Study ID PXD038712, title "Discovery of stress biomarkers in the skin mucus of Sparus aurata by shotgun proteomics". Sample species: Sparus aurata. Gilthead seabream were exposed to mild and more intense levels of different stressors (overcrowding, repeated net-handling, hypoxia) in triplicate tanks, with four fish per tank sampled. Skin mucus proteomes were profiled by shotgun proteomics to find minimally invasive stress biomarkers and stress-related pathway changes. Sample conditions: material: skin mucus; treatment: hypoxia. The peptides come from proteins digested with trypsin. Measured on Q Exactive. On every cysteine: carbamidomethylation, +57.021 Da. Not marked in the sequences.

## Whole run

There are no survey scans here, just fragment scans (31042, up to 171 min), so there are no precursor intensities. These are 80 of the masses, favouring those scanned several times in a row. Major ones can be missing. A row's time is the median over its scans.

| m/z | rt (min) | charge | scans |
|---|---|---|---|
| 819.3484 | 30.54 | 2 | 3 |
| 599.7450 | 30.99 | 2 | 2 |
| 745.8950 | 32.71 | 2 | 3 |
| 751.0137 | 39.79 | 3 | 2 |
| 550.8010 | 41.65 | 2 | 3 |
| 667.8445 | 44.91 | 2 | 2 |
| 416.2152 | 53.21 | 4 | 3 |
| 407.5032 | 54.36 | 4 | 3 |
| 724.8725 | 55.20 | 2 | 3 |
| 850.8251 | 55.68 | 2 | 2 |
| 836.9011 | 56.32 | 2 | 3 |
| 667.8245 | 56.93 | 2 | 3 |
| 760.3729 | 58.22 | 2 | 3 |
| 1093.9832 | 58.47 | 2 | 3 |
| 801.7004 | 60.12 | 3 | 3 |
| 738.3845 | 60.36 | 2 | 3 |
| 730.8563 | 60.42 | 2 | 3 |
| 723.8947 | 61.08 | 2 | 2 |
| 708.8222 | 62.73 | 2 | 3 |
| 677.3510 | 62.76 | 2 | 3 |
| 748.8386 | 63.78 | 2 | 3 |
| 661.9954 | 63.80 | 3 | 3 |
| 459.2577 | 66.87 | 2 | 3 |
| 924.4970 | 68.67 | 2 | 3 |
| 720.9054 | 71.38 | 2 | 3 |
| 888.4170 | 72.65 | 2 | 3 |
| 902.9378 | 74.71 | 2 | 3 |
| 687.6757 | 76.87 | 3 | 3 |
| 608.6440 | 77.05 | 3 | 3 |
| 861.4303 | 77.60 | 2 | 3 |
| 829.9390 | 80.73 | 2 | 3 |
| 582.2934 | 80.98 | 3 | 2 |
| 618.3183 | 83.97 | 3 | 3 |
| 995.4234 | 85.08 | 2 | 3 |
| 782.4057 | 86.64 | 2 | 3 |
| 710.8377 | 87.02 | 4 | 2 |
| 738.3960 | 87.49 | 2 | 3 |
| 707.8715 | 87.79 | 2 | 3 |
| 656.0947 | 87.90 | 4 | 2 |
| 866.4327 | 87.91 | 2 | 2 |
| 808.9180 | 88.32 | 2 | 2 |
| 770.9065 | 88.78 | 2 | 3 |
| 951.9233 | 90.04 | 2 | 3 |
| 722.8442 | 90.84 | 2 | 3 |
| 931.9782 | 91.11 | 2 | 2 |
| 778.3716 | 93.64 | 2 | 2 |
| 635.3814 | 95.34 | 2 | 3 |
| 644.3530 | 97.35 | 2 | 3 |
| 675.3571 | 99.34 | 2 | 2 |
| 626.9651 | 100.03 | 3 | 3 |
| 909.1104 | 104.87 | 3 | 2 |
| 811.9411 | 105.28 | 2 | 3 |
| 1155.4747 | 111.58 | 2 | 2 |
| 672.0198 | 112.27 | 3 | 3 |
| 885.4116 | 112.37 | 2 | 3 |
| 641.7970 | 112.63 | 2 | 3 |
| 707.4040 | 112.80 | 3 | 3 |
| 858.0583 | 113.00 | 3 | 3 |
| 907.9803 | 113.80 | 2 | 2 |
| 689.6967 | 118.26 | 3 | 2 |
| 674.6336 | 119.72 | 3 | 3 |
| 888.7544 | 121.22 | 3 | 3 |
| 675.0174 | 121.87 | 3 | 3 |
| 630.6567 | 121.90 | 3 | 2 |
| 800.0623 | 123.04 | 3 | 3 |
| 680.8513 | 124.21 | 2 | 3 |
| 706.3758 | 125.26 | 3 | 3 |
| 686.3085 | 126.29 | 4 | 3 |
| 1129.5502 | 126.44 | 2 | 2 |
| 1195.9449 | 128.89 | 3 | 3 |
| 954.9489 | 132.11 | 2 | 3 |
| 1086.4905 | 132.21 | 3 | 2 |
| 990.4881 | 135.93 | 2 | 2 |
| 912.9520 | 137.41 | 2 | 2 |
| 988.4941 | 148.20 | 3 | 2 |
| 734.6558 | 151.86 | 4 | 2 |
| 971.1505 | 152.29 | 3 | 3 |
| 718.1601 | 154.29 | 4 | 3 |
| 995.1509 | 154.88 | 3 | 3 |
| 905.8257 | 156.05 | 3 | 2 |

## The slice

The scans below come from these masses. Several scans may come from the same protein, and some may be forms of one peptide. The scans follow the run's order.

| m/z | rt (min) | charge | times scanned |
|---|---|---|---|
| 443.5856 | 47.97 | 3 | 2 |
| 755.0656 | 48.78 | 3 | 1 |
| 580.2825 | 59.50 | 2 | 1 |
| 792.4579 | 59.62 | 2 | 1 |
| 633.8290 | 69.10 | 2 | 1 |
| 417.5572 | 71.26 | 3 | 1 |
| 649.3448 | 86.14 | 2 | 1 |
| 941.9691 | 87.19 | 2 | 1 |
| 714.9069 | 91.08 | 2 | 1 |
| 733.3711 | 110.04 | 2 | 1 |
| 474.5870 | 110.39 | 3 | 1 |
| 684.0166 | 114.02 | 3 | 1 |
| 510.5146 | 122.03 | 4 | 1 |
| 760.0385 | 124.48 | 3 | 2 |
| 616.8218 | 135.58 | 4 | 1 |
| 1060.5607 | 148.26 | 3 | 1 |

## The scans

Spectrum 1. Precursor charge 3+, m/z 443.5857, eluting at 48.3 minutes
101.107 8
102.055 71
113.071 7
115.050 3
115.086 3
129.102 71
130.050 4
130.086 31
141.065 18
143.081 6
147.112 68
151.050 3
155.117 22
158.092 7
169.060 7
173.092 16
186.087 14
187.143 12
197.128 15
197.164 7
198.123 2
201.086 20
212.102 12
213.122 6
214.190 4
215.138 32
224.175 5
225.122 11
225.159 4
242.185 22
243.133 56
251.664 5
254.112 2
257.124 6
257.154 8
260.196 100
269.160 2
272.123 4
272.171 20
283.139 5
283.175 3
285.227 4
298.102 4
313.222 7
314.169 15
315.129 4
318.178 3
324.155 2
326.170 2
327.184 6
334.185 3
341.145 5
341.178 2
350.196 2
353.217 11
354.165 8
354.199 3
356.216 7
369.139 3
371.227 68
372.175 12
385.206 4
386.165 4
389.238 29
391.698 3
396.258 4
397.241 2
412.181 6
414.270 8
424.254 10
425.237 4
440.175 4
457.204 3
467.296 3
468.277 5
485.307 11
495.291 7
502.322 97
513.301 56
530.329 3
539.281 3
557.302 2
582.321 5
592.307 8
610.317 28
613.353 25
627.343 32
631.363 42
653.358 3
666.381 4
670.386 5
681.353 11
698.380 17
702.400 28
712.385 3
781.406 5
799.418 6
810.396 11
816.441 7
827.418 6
Peak assignments:
y1 +K	147.112
y2 +L	260.196
y3 +E	389.238
y4 +L	502.322
y4 2+	251.664
y5 +E	631.363
y6 +A	702.400
y7 +N	816.441
b2 +KL	242.185
b3 +E	371.227
b5 +AA	513.301
b5 2+	257.154
b6 +N	627.343
b7 +A	698.380
b8 +E	827.418
y1-H2O	129.102
y1-NH3	130.086
y5-H2O	613.353
y7-NH3	799.418
y11-NH3 2+	592.307
b2-H2O	224.175
b2-NH3	225.159
b3-H2O	353.217
b3-NH3	354.199
b4-H2O	424.254
b4-NH3	425.237
b4-NH3 2+	213.122
b5-H2O	495.291
b6-NH3	610.317
b7-NH3	681.353
b7-NH3 2+	341.178
b8-NH3	810.396
a1	101.107
a2	214.190
a5	485.307
a7	670.386
int AA-CO	115.086
int AA	143.081
int AN-CO	158.092
int EA-CO	173.092
int AN	186.087
int EA	201.086
int LE-CO	215.138
int LE-H2O	225.122
int LE	243.133
int EAA-H2O	254.112
int AAN	257.124
int EAA	272.123
int LEA	314.169
int NAE	315.129
int ELE-H2O	354.165
int LEL	356.216
int ELE	372.175
int LEAA	385.206
int EAAN	386.165
Imm-E	102.055
Proposed peptide: KLEAANAELELK
Chance of being right: 99%
Protein: Keratin, type I cytoskeletal 13-like (LOC115575999, A0A671WEC4) (or a close relative)

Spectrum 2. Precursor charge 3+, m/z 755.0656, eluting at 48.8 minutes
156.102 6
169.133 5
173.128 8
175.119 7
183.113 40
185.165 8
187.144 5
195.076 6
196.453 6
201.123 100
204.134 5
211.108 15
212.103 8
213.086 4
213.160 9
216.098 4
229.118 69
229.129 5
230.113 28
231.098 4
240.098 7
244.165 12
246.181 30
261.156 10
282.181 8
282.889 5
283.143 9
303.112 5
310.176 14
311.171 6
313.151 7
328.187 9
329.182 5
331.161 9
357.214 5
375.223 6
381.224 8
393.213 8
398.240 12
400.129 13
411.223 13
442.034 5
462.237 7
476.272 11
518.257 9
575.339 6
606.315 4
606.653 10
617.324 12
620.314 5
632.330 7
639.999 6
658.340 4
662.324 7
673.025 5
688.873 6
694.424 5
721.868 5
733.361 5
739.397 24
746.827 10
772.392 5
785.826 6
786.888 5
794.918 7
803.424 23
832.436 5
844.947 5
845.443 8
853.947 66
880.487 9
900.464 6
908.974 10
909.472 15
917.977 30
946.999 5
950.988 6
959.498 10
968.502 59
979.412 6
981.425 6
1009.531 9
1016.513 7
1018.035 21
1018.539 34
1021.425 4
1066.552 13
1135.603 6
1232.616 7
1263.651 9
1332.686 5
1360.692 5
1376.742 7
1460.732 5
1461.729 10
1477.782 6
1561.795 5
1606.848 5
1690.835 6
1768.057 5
Peak assignments:
y2 +VK	246.181
y3 +E	375.223
y4 +T	476.272
y5 +V	575.339
y10	1135.603
y11 +Q	1263.651
y11 2+	632.330
y12 +L	1376.742
y12 2+	688.873
y13 +T	1477.782
y13 2+	739.397
y14 2+ +Q	803.424
y15 2+ +T	853.947
y16 2+ +Q	917.977
y17 2+ +T	968.502
y18 2+ +V	1018.035
b2 +EV	229.118
b3 +V	328.187
b6 +TQT	658.340
y3-H2O	357.214
y14-NH3 2+	794.918
y15-H2O 2+	844.947
y15-NH3 2+	845.443
y16-H2O 2+	908.974
y16-NH3 2+	909.472
y17-H2O 2+	959.498
y18-NH3 2+	1009.531
b2-H2O	211.108
b3-H2O	310.176
b4-H2O	411.223
a2	201.123
int TQ-H2O	212.103
int TE-H2O	213.086
int TQ	230.113
int TE	231.098
int VTQ-H2O	311.171
int TQT-H2O	313.151
int VTQ	329.182
int TQT	331.161
y18 2+ 13C	1018.539
Proposed peptide: EVVTQTQTLQTSRSEVTEVK
Chance of being right: 99%
Protein: a variant or close relative of Keratin, type I cytoskeletal 13-like (LOC115575999, A0A671WEC4)

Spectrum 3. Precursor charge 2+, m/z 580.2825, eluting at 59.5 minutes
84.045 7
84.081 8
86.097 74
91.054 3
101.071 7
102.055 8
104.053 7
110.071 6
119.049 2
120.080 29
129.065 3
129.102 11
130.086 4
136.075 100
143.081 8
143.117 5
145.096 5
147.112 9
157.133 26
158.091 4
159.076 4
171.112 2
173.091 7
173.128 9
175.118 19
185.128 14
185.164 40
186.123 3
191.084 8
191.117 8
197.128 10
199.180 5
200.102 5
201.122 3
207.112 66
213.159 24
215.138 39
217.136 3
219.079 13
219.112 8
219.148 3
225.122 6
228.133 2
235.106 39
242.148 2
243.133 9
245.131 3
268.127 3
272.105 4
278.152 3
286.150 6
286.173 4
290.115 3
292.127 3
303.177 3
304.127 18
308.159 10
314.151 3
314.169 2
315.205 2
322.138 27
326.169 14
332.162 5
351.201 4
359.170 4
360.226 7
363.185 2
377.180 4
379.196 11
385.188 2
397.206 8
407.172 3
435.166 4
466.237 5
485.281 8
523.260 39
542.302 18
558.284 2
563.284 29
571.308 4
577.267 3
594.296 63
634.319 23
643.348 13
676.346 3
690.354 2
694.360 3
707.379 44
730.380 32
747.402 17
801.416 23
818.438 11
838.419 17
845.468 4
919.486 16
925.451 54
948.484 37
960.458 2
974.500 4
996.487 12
Peak assignments:
y1 +R	175.118
y2 +Q	303.177
y3 +Y	466.237
y4 +G	523.260
y5 +A	594.296
y6 +L	707.379
y7 +M	838.419
y8 +S	925.451
y9 +A	996.487
b2 +YA	235.106
b3 +S	322.138
y1-NH3	158.091
y2-NH3	286.150
y5-NH3	577.267
y6-NH3	690.354
b3-H2O	304.127
b4-H2O	435.166
a2	207.112
int AG	129.065
int LA-CO	157.133
int AS	159.076
int LA	185.128
int SM-CO	191.084
int ML-CO	217.136
int SM	219.079
int LAG	242.148
int ML	245.131
int ASM-H2O	272.105
int ASM	290.115
int YQ	292.127
int SML-H2O	314.151
int SML	332.162
Imm-Q-NH3	84.045
Imm-L/I	86.097
Imm-Q	101.071
Imm-M	104.053
Imm-Y	136.075
Proposed peptide: YASMLAGYQR
Chance of being right: 75%
Probable second peptide in the scan: LVFASTGPVNR [z=2] - b2 213.159, b3 360.226, y4 485.281, y5 542.302, y6 643.348, y7 730.380, y8 801.416, y9 948.484

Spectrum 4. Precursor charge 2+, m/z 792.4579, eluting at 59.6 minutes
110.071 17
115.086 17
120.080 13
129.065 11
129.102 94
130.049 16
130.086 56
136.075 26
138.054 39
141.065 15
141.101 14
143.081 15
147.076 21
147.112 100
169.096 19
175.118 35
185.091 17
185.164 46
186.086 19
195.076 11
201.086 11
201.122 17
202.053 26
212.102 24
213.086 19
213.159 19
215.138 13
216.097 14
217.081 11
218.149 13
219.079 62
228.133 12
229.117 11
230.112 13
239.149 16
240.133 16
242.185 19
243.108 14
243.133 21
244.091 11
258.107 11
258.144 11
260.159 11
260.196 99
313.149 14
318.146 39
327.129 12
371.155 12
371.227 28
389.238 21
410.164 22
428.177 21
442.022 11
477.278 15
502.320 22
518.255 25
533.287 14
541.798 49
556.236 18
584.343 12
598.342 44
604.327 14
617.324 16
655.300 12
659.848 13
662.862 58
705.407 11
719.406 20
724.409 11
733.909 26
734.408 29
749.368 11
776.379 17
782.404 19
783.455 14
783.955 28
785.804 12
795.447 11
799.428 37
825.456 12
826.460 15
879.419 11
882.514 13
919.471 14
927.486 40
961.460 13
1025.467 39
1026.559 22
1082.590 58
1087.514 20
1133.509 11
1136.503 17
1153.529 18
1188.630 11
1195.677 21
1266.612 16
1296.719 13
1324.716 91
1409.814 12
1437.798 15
Relative to scan 1, this peptide measures about 255.17 Da heavier. Recurring here: scan 1's y1, y2, y3 and y4. Shifted by that mass: scan 1's b6 to 882.514 (b8 here), b8 to 1082.590 (b10 here).
Peak assignments:
y1 +K	147.112
y2 +L	260.196
y3 +E	389.238
y4 +L	502.320
b8	882.514
b9 2+ +A	477.278
b10 +E	1082.590
b10 2+	541.798
b11 +L	1195.677
b11 2+	598.342
b12 +E	1324.716
b12 2+	662.862
b13 +L	1437.798
b13 2+	719.406
y1-H2O	129.102
y1-NH3	130.086
y2-H2O	242.185
y3-H2O	371.227
y13-NH3 2+	734.408
b2-NH3	239.149
b10-NH3 2+	533.287
a12	1296.719
a13	1409.814
prec-H2O 2+	783.455
Proposed peptide: VRKLEAANAELELK
Chance of being right: 90%
Protein: Keratin, type I cytoskeletal 13-like (LOC115575999, A0A671WEC4) (or a close relative)

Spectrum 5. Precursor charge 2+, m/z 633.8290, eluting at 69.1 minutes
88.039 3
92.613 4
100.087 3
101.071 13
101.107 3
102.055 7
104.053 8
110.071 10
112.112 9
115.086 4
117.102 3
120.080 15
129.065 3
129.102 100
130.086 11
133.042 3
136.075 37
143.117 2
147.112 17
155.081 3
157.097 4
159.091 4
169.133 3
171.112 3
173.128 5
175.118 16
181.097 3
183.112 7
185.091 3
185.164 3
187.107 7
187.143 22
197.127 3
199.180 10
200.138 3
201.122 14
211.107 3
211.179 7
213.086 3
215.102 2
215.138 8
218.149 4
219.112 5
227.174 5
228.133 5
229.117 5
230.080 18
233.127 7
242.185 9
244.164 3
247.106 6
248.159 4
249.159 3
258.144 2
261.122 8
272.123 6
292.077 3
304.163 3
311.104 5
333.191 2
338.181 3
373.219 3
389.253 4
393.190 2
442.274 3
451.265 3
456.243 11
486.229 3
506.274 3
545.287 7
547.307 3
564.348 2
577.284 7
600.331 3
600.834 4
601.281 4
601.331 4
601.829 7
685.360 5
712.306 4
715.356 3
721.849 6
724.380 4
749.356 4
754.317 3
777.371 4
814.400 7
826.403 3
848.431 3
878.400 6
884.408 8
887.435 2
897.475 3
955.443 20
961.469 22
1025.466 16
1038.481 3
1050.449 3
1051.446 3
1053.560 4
Peak assignments:
y1 +R	175.118
y3 +AM[+15.9949]	393.190
y4 +L	506.274
y6 +NE	749.356
y7 +E	878.400
y8 +F	1025.466
y9 2+ +K	577.284
b2 +LK	242.185
b3 +F	389.253
y4-CH4SO	442.274
y6-CH4SO	685.360
y7-CH4SO	814.400
y8-CH4SO	961.469
y9-CH4SO 2+	545.287
prec-CH4SO 2+	601.829
Imm-K	101.107
Imm-E	102.055
Imm-M	104.053
Imm-F	120.080
Proposed peptide: LKFENELAM[+15.9949]R
Chance of being right: 90%
Protein: Keratin, type I cytoskeletal 13-like (LOC115575999, A0A671WEC4) (or a close relative)

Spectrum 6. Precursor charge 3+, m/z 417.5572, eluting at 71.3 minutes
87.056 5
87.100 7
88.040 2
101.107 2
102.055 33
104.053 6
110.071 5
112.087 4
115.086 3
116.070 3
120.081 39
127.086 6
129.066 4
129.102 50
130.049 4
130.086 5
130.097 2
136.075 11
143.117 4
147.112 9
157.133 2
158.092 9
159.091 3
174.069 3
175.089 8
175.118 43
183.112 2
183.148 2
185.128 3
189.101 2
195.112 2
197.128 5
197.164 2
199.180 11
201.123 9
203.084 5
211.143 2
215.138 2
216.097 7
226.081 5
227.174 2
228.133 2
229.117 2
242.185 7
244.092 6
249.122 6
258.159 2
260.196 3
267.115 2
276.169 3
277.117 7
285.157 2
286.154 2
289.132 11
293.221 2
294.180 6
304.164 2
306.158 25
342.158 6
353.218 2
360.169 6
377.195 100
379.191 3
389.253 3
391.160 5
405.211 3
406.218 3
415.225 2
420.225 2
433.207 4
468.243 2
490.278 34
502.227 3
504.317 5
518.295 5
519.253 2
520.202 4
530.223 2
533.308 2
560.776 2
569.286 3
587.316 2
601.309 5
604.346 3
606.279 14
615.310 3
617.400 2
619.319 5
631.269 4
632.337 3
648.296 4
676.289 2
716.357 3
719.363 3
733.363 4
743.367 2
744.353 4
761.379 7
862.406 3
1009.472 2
Compared with scan 5, this peptide measures about 15.99 Da lighter. The peaks in common include scan 5's b2, b3 and y1. Moved by the same mass: that scan's y3 to 377.195, y4 to 490.278, y6 to 733.363, y7 to 862.406, y8 to 1009.472.
Peak assignments:
y1 +R	175.118
y2 +M	306.158
y3 +A	377.195
y3 2+	189.101
y4 +L	490.278
y5 +E	619.319
y6 +N	733.363
y7 +E	862.406
y8 +F	1009.472
y9 2+ +K	569.286
b2 +LK	242.185
b3 +F	389.253
b4 +E	518.295
b5 +N	632.337
b6 +E	761.379
y1-NH3	158.092
y2-NH3	289.132
y3-NH3	360.169
y5-H2O	601.309
y9-NH3 2+	560.776
b5-NH3	615.310
b6-H2O	743.367
b6-NH3	744.353
a5	604.346
int LA-CO	157.133
int AM-CO	175.089
int LA	185.128
int AM	203.084
int EN-CO	216.097
int EN-H2O	226.081
int EN	244.092
int FE-CO	249.122
int KF	276.169
int FE	277.117
int FEN	391.160
int KFE	405.211
int KFEN	519.253
int FENE	520.202
Imm-N	87.056
Imm-K	101.107
Imm-E	102.055
Imm-M	104.053
Imm-R-NH3	112.087
Imm-F	120.081
Proposed peptide: LKFENELAMR
Chance of being right: 99%
Protein: Keratin, type I cytoskeletal 13-like (LOC115575999, A0A671WEC4) (or a close relative)

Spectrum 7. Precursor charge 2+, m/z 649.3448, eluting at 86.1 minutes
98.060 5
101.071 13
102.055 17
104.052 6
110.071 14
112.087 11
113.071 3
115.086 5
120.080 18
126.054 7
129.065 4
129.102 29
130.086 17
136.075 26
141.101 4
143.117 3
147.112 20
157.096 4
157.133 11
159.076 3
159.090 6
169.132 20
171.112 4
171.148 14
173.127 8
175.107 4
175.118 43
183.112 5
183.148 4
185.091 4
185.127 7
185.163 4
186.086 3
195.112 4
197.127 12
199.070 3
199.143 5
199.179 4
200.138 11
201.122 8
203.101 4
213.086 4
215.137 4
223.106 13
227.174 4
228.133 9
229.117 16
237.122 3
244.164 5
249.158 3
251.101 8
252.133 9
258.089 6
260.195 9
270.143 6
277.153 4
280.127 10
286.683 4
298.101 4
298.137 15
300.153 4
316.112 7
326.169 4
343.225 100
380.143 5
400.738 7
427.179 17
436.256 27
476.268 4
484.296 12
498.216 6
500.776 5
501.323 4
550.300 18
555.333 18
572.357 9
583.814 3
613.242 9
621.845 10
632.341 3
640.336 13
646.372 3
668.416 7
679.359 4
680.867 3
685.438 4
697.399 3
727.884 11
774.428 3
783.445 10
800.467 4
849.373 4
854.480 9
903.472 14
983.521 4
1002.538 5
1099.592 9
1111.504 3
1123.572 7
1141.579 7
Peak assignments:
y1 +R	175.118
y4 +GLR	501.323
y5 +A	572.357
y6 +I	685.438
y6 2+	343.225
y7 +D	800.467
y7 2+	400.738
y8 2+ +A	436.256
y9 2+ +E	500.776
b2 +[-17.0265]-QS	199.070
b3 +V	298.137
b4 +E	427.179
b5 +A	498.216
b6 +D	613.242
b11	1123.572
y4-NH3	484.296
y5-NH3	555.333
y6-NH3	668.416
y7-NH3	783.445
y8-NH3	854.480
y9-NH3	983.521
b3-H2O	280.127
a3	270.143
prec-H2O 2+	640.336
int EAD-H2O	298.101
int VEA	300.153
int EAD	316.112
Imm-Q	101.071
Imm-E	102.055
Imm-R-NH3	112.087
Proposed peptide: [-17.0265]-QSVEADIAGLRR
Chance of being right: 99%
Protein: Keratin, type I cytoskeletal 13-like (LOC115575999, A0A671WEC4) (or a close relative)
Probable second peptide in the scan: VVPVEQAVSELK [z=2] - y1 147.112, b2 199.143, y2 260.195, y4 476.268, y6 646.372, y7 774.428, y8 903.472, y9 1002.538, y10 1099.592

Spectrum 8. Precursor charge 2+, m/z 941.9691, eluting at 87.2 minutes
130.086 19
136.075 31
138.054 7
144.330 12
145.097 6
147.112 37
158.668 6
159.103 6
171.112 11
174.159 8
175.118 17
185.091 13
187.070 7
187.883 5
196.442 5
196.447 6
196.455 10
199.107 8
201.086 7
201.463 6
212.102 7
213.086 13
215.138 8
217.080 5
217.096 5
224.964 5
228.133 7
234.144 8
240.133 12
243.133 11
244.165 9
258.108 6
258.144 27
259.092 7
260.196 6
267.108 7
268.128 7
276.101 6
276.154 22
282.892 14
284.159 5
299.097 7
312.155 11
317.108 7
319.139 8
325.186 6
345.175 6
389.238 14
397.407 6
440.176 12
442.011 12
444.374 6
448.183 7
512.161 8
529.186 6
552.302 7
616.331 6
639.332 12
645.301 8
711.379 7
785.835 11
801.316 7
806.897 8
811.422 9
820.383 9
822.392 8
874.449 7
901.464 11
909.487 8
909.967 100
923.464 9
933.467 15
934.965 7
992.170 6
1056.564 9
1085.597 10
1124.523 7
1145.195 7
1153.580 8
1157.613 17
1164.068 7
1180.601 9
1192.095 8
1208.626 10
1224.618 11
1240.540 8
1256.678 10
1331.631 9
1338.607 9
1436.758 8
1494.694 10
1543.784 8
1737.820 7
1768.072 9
Peak assignments:
y1 +K	147.112
y2 +E	276.154
y3 +L	389.238
y4 +Y	552.302
y5 +S	639.332
y10	1208.626
b4	448.183
b12	1331.631
b13 +Y	1494.694
y1-NH3	130.086
y2-H2O	258.144
b11-CH4SO	1180.601
b14-CH4SO	1543.784
a2	145.097
prec-CH4SO 2+	909.967
Imm-Y	136.075
Proposed peptide: ATM[+15.9949]QNLNDRLASYLEK
Chance of being right: 90%
Protein: Keratin, type I cytoskeletal 13-like (LOC115575999, A0A671WEC4) (or a close relative)

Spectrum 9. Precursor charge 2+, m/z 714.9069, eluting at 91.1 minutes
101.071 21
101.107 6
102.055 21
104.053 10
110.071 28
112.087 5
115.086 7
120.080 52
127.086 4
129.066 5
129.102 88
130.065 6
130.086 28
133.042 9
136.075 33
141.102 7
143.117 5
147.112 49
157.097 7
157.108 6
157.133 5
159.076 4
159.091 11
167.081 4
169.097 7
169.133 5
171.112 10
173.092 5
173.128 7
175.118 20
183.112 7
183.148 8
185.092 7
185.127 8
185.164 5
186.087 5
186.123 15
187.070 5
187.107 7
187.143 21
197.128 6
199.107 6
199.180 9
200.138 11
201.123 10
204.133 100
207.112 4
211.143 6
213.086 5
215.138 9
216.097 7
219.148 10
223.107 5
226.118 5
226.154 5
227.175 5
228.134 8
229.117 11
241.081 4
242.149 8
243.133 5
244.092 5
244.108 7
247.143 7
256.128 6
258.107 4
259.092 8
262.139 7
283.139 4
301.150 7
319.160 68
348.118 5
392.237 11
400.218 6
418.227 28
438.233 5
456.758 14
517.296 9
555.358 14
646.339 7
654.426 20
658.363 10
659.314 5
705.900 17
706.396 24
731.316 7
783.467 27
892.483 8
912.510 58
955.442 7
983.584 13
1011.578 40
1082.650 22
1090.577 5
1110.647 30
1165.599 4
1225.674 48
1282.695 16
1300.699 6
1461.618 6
Peak assignments:
y1 +K	147.112
y2 +G	204.133
y3 +D	319.160
y4 +V	418.227
y5 +V	517.296
y6 +E	646.339
b5	555.358
b6 +V	654.426
b7 +E	783.467
b7 2+	392.237
b8 +E	912.510
b8 2+	456.758
b9 +V	1011.578
b10 +V	1110.647
b11 +D	1225.674
b12 +G	1282.695
y1-H2O	129.102
y1-NH3	130.086
y2-H2O	186.123
y2-NH3	187.107
y3-H2O	301.150
y4-H2O	400.218
a9	983.584
a10	1082.650
prec-H2O 2+	705.900
prec-NH3 2+	706.396
int VT-CO	173.128
int VT-H2O	183.112
int VT	201.123
int VE	229.117
int EE-H2O	241.081
int EE	259.092
Imm-K	101.107
Imm-E	102.055
Imm-R-NH3	112.087
Proposed peptide: RVVTVVEEVVDGK
Chance of being right: 99%
Protein: a variant or close relative of Keratin, type I cytoskeletal 13-like (LOC115575999, A0A671WEC4)

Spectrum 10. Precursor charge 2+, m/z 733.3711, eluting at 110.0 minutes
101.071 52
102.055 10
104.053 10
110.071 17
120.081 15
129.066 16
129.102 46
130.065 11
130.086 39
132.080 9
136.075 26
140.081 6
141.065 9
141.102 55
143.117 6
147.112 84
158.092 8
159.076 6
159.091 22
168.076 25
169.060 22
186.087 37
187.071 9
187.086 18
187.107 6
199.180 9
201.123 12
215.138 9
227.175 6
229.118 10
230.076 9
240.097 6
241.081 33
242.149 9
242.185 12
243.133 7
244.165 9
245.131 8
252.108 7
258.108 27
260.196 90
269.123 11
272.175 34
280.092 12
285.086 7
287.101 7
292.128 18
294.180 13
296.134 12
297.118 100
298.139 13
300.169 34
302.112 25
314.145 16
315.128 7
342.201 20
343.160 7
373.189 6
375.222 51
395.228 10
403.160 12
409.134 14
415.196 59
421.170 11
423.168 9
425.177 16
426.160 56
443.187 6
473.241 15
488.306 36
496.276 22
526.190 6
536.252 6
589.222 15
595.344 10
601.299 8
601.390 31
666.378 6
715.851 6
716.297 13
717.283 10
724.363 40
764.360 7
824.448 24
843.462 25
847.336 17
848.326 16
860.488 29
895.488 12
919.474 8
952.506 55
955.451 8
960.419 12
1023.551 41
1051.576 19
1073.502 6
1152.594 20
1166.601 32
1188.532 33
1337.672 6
Peak assignments:
y1 +K	147.112
y2 +I	260.196
y3 +D	375.222
y4 +L	488.306
y5 +L	601.390
y7 +QM	860.488
y8 +Y	1023.551
y9 +E	1152.594
y11 +GQ	1337.672
b2 +QG	186.087
b3 +Q	314.145
b4 +E	443.187
y1-H2O	129.102
y1-NH3	130.086
y2-H2O	242.185
y7-NH3	843.462
b2-H2O	168.076
b2-NH3	169.060
b3-H2O	296.134
b3-NH3	297.118
b4-H2O	425.177
b4-NH3	426.160
b5-NH3	589.222
b6-H2O	716.297
b6-NH3	717.283
b7-H2O	847.336
b7-NH3	848.326
b8-H2O	960.419
b9-H2O	1073.502
b10-H2O	1188.532
a1	101.071
a2	158.092
prec-H2O 2+	724.363
int LL-CO	199.180
int LD-CO	201.123
int LL	227.175
int LD	229.118
int QE-H2O	240.097
int ML	245.131
int QE	258.108
int YQ	292.128
int GQE	315.128
int LLD	342.201
int QML	373.189
int QEY-H2O	403.160
int QEY	421.170
int YQM	423.168
int MLLD	473.241
int YQML	536.252
Imm-E	102.055
Imm-M	104.053
Imm-Y	136.075
Proposed peptide: QGQEYQMLLDIK
Chance of being right: 99%
Protein: a variant or close relative of Keratin, type I cytoskeletal 13-like (LOC115575999, A0A671WEC4)

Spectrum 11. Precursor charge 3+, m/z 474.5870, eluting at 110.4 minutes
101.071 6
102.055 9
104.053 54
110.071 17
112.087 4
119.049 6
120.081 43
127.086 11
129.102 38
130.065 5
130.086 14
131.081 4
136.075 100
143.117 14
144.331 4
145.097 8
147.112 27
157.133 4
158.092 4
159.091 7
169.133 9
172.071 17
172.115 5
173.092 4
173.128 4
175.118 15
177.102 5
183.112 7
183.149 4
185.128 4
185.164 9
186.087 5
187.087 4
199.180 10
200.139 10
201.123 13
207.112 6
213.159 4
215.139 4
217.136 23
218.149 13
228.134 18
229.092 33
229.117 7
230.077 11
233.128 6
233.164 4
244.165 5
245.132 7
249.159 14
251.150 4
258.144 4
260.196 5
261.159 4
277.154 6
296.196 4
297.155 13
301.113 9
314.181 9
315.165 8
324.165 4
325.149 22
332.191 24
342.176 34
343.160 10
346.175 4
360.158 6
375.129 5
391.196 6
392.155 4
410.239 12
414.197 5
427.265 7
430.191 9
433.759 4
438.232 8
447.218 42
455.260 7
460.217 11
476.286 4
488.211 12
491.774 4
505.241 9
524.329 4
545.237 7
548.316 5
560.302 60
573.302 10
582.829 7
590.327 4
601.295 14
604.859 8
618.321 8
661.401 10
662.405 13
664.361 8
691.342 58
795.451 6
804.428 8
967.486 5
Peak assignments:
y1 +K	147.112
y2 +A	218.149
y3 +N	332.191
y4 +D	447.218
y5 +I	560.302
y6 +M	691.342
y6 2+	346.175
y7 +L	804.428
y8 +Y	967.486
b2 +IN	228.134
b4 +GG	342.176
b5 +I	455.260
b6 +Y	618.321
y1-H2O	129.102
y1-NH3	130.086
y2-NH3	201.123
y3-H2O	314.181
y3-NH3	315.165
y4-NH3	430.191
b4-H2O	324.165
b4-NH3	325.149
b5-NH3	438.232
b6-NH3	601.295
a2	200.139
a5	427.265
a6	590.327
int NA-CO	158.092
int NG	172.071
int NA	186.087
int LM-CO	217.136
int NGG	229.092
int ID	229.117
int DN	230.077
int LM	245.132
int IY-CO	249.159
int IY	277.154
int DNA	301.113
int IDN	343.160
int MID	360.158
int GGIY	391.196
int IDNA	414.197
Imm-M	104.053
Imm-Y	136.075
Proposed peptide: INGGIYLMIDNAK
Chance of being right: 99%
Protein: Keratin, type I cytoskeletal 13-like (LOC115575999, A0A671WEC4) (or a close relative)

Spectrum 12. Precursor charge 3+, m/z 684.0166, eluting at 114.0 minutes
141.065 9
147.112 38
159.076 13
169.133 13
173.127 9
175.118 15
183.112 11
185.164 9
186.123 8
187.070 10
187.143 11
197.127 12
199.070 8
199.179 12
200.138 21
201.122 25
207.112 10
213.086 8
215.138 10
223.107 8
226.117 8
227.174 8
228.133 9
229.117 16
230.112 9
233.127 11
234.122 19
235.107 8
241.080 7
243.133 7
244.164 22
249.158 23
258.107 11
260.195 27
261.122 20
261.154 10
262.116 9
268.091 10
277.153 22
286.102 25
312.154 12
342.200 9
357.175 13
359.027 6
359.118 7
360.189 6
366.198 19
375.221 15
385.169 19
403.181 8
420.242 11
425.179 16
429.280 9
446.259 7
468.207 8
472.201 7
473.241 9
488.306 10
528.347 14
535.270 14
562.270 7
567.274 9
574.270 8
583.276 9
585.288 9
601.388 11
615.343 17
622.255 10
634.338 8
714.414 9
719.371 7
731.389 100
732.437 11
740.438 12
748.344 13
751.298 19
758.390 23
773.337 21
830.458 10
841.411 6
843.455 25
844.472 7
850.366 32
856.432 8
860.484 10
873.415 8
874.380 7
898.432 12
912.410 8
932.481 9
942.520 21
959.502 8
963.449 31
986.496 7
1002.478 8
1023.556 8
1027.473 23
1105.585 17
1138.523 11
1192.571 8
Against scan 10, this peptide measures about 584.30 Da heavier. Shared peaks include scan 10's y1, y2, y3, y4, y5, y7 and y8. Shifted by that mass: that scan's b3 to 898.432 (b8 here), b4 to 1027.473 (b9 here).
Peak assignments:
y1 +K	147.112
y2 +I	260.195
y3 +D	375.221
y4 +L	488.306
y5 +L	601.388
y7 +QM	860.484
y8 +Y	1023.556
y15 2+	932.481
b2 +AD	187.070
b8	898.432
b9 +E	1027.473
y6-H2O	714.414
y7-NH3	843.455
a2	159.076
Proposed peptide: ADLERQGQEYQMLLDIK
Chance of being right: 99%
Protein: a variant or close relative of Keratin, type I cytoskeletal 13-like (LOC115575999, A0A671WEC4)

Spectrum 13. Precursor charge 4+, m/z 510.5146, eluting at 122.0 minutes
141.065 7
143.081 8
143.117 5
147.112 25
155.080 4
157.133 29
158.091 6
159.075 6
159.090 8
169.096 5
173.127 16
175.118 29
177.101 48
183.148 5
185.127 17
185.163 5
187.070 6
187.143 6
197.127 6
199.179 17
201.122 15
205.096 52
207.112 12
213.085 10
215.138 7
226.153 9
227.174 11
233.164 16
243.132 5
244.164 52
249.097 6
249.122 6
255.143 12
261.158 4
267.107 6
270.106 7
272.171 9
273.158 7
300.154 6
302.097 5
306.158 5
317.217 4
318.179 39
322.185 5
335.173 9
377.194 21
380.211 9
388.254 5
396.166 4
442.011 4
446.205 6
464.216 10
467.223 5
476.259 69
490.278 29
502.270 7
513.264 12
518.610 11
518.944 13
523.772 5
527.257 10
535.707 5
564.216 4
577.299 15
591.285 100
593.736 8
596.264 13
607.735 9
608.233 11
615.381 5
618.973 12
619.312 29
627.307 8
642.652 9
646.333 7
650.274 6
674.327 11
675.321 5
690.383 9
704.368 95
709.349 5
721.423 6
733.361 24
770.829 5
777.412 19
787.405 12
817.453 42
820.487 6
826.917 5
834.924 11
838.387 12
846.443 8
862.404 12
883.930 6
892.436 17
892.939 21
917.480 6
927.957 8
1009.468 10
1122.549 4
Relative to scan 6, this peptide measures about 788.38 Da heavier. The peaks in common include that scan's y1, y2, y3, y4, y6, y7 and y8.
Peak assignments:
y1 +R	175.118
y2 +M	306.158
y3 +A	377.194
y4 +L	490.278
y6 +NE	733.361
y7 +E	862.404
y8 +F	1009.468
y12 2+	777.412
y12 3+	518.610
y13 2+ +D	834.924
y14 2+ +D	892.436
y15 2+ +A	927.957
y15 3+	618.973
y16 3+ +A	642.652
b2 +LA	185.127
y1-NH3	158.091
y14-NH3 2+	883.930
a2	157.133
int ADD	302.097
y12 3+ 13C	518.944
y14 2+ 13C	892.939
Proposed peptide: LAADDFRLKFENELAMR
Chance of being right: 99%
Protein: Keratin, type I cytoskeletal 13-like (LOC115575999, A0A671WEC4) (or a close relative)

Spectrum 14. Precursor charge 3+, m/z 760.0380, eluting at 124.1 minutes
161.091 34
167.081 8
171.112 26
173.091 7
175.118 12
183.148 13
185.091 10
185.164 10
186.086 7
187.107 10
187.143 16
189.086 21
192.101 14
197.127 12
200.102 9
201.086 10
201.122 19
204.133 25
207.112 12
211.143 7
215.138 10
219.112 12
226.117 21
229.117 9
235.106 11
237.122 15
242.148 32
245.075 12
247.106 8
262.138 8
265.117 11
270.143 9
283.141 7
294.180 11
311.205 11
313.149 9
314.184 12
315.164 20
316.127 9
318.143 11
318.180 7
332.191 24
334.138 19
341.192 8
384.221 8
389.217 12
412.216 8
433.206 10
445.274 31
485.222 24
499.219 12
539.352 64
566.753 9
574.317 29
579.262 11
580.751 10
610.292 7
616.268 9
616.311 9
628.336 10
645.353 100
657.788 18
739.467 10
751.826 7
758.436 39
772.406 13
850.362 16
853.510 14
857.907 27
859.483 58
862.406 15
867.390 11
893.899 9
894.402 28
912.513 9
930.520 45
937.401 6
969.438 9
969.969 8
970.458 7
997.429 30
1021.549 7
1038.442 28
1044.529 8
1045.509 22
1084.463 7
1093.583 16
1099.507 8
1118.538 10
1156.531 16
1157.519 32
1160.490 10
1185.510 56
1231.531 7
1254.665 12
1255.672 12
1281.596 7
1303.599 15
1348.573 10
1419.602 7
Peak assignments:
y2 +GK	204.133
y3 +Q	332.191
y4 +L	445.274
y5 +E	574.317
y6 +A	645.353
y7 +I	758.436
y8 +T	859.483
y9 +A	930.520
y10 +Y	1093.583
y19 2+	1045.509
b2 +TS	189.086
b10	1038.442
b11 +F	1185.510
b12 +Y	1348.573
b13 +A	1419.602
y2-NH3	187.107
y3-NH3	315.164
y9-H2O	912.513
b14-H2O 2+	751.826
a2	161.091
a11	1157.519
Proposed peptide: TSPSSRDYSGFYATIAELQGK
Chance of being right: 99%
Protein: Keratin, type I cytoskeletal 13-like (LOC115575999, A0A671WEC4) (or a close relative)

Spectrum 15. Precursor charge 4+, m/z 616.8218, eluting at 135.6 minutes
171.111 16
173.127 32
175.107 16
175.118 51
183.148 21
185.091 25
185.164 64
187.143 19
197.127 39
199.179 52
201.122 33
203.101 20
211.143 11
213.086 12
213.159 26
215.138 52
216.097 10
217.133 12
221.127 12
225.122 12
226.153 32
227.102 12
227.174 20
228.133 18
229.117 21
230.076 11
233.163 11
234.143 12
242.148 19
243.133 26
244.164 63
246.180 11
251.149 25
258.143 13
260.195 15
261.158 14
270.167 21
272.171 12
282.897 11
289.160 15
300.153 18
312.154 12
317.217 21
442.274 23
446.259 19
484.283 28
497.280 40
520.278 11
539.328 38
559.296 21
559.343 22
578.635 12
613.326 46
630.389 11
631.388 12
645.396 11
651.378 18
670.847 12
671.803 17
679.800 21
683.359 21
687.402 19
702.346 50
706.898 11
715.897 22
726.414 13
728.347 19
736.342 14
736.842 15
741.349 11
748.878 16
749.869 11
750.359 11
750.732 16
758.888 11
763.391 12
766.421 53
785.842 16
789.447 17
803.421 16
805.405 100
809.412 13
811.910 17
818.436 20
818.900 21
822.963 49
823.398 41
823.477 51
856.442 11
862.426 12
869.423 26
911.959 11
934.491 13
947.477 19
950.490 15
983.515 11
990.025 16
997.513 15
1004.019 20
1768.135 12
Peak assignments:
y2 +LK	260.195
y3 +G	317.217
y4 +E	446.259
y5 +I	559.343
y6 +Q	687.402
y7 +M	818.436
y8 +E	947.477
y14 2+	818.900
y15 2+ +T	869.423
b4	484.283
b5 +E	613.326
b6 +L	726.414
b12 2+	702.346
b13 2+ +L	758.888
Proposed peptide: RVLDELTMSRSDLEMQIEGLK picked at isotope +1
Chance of being right: 90%
Protein: Keratin, type I cytoskeletal 13-like (LOC115575999, A0A671WEC4) (or a close relative)

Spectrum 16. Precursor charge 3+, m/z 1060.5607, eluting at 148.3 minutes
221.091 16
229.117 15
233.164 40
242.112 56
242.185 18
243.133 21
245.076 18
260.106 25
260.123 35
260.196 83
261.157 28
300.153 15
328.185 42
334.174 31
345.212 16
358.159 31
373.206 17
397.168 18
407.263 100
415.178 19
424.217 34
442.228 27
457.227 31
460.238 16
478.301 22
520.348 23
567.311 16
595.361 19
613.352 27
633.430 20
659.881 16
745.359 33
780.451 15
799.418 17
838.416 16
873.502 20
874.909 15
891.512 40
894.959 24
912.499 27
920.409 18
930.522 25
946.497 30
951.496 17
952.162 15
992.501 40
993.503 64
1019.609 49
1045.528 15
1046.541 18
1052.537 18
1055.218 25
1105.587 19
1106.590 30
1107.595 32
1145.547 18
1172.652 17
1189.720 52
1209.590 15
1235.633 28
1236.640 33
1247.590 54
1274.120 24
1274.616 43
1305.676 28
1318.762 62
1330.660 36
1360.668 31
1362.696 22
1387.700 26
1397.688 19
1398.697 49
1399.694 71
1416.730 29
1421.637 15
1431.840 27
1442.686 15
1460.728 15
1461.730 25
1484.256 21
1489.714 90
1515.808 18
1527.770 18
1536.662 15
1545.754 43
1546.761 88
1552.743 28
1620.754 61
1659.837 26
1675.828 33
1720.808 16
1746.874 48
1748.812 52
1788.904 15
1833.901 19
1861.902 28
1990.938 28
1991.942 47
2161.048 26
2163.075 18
Peak assignments:
y2 +LK	260.196
y3 +F	407.263
y4 +I	520.348
y5 +L	633.430
y7 +EE	891.512
y8 +K	1019.609
y10 +GL	1189.720
y10 2+	595.361
y11 +E	1318.762
y11 2+	659.881
y12 +I	1431.840
y13 2+ +Q	780.451
y22 2+	1305.676
y24 3+ +EL	951.496
y25 2+ +D	1484.256
b3 +VLD	328.185
b4 +E	457.227
b9	1045.528
b11 +SD	1247.590
b12 +L	1360.668
b13 +E	1489.714
b13 2+	745.359
b14 +M	1620.754
b15 +Q	1748.812
b15 2+	874.909
b16 +I	1861.902
b17 +E	1990.938
b19 +GL	2161.048
b21 2+ +KE	1209.590
b22 2+ +E	1274.120
b23 2+ +L	1330.660
b25 2+ +IF	1460.728
y2-H2O	242.185
y7-H2O	873.502
a15	1720.808
a16	1833.901
int IEG	300.153
int LDE	358.159
b22 2+ 13C	1274.616
b17 13C	1991.942
Proposed peptide: VLDELTMSRSDLEMQIEGLKEELIFLK
Chance of being right: 99%
Protein: Keratin, type I cytoskeletal 13-like (LOC115575999, A0A671WEC4) (or a close relative)
Probable second peptide in the scan: STAISLFYELGDNDLAFIK [z=2] - b3 260.123, b4 373.206, b5 460.238, y4 478.301, y9 992.501, y10 1105.587, y12 1397.688

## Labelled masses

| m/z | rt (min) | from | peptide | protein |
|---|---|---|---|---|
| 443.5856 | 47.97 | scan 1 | KLEAANAELELK | Keratin, type I cytoskeletal 13-like (A0A671WEC4) (or a close relative) |
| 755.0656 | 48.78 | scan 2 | EVVTQTQTLQTSRSEVTEVK | a variant or close relative of Keratin, type I cytoskeletal 13-like (A0A671WEC4) |
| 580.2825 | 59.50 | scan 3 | YASMLAGYQR (uncertain) | - |
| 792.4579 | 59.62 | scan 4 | VRKLEAANAELELK | Keratin, type I cytoskeletal 13-like (A0A671WEC4) (or a close relative) |
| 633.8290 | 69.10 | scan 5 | LKFENELAM[+15.9949]R | Keratin, type I cytoskeletal 13-like (A0A671WEC4) (or a close relative) |
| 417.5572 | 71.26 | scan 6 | LKFENELAMR | Keratin, type I cytoskeletal 13-like (A0A671WEC4) (or a close relative) |
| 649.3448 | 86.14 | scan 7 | [-17.0265]-QSVEADIAGLRR | Keratin, type I cytoskeletal 13-like (A0A671WEC4) (or a close relative) |
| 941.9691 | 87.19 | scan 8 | ATM[+15.9949]QNLNDRLASYLEK | Keratin, type I cytoskeletal 13-like (A0A671WEC4) (or a close relative) |
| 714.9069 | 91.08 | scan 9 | RVVTVVEEVVDGK | a variant or close relative of Keratin, type I cytoskeletal 13-like (A0A671WEC4) |
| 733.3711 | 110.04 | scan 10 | QGQEYQMLLDIK | a variant or close relative of Keratin, type I cytoskeletal 13-like (A0A671WEC4) |
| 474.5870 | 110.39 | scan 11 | INGGIYLMIDNAK | Keratin, type I cytoskeletal 13-like (A0A671WEC4) (or a close relative) |
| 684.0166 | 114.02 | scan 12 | ADLERQGQEYQMLLDIK | a variant or close relative of Keratin, type I cytoskeletal 13-like (A0A671WEC4) |
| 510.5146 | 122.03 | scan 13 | LAADDFRLKFENELAMR | Keratin, type I cytoskeletal 13-like (A0A671WEC4) (or a close relative) |
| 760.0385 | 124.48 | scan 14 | TSPSSRDYSGFYATIAELQGK | Keratin, type I cytoskeletal 13-like (A0A671WEC4) (or a close relative) |
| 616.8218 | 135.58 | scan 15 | RVLDELTMSRSDLEMQIEGLK picked at isotope +1 | Keratin, type I cytoskeletal 13-like (A0A671WEC4) (or a close relative) |
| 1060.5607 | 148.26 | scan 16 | VLDELTMSRSDLEMQIEGLKEELIFLK | Keratin, type I cytoskeletal 13-like (A0A671WEC4) (or a close relative) |

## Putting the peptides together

- Scans 1, 2, 4, 5, 6, 7, 8, 9, 10, 11, 12, 13, 14, 15 and 16: 14 peptides of Keratin, type I cytoskeletal 13-like (LOC115575999, A0A671WEC4) or of its close relatives.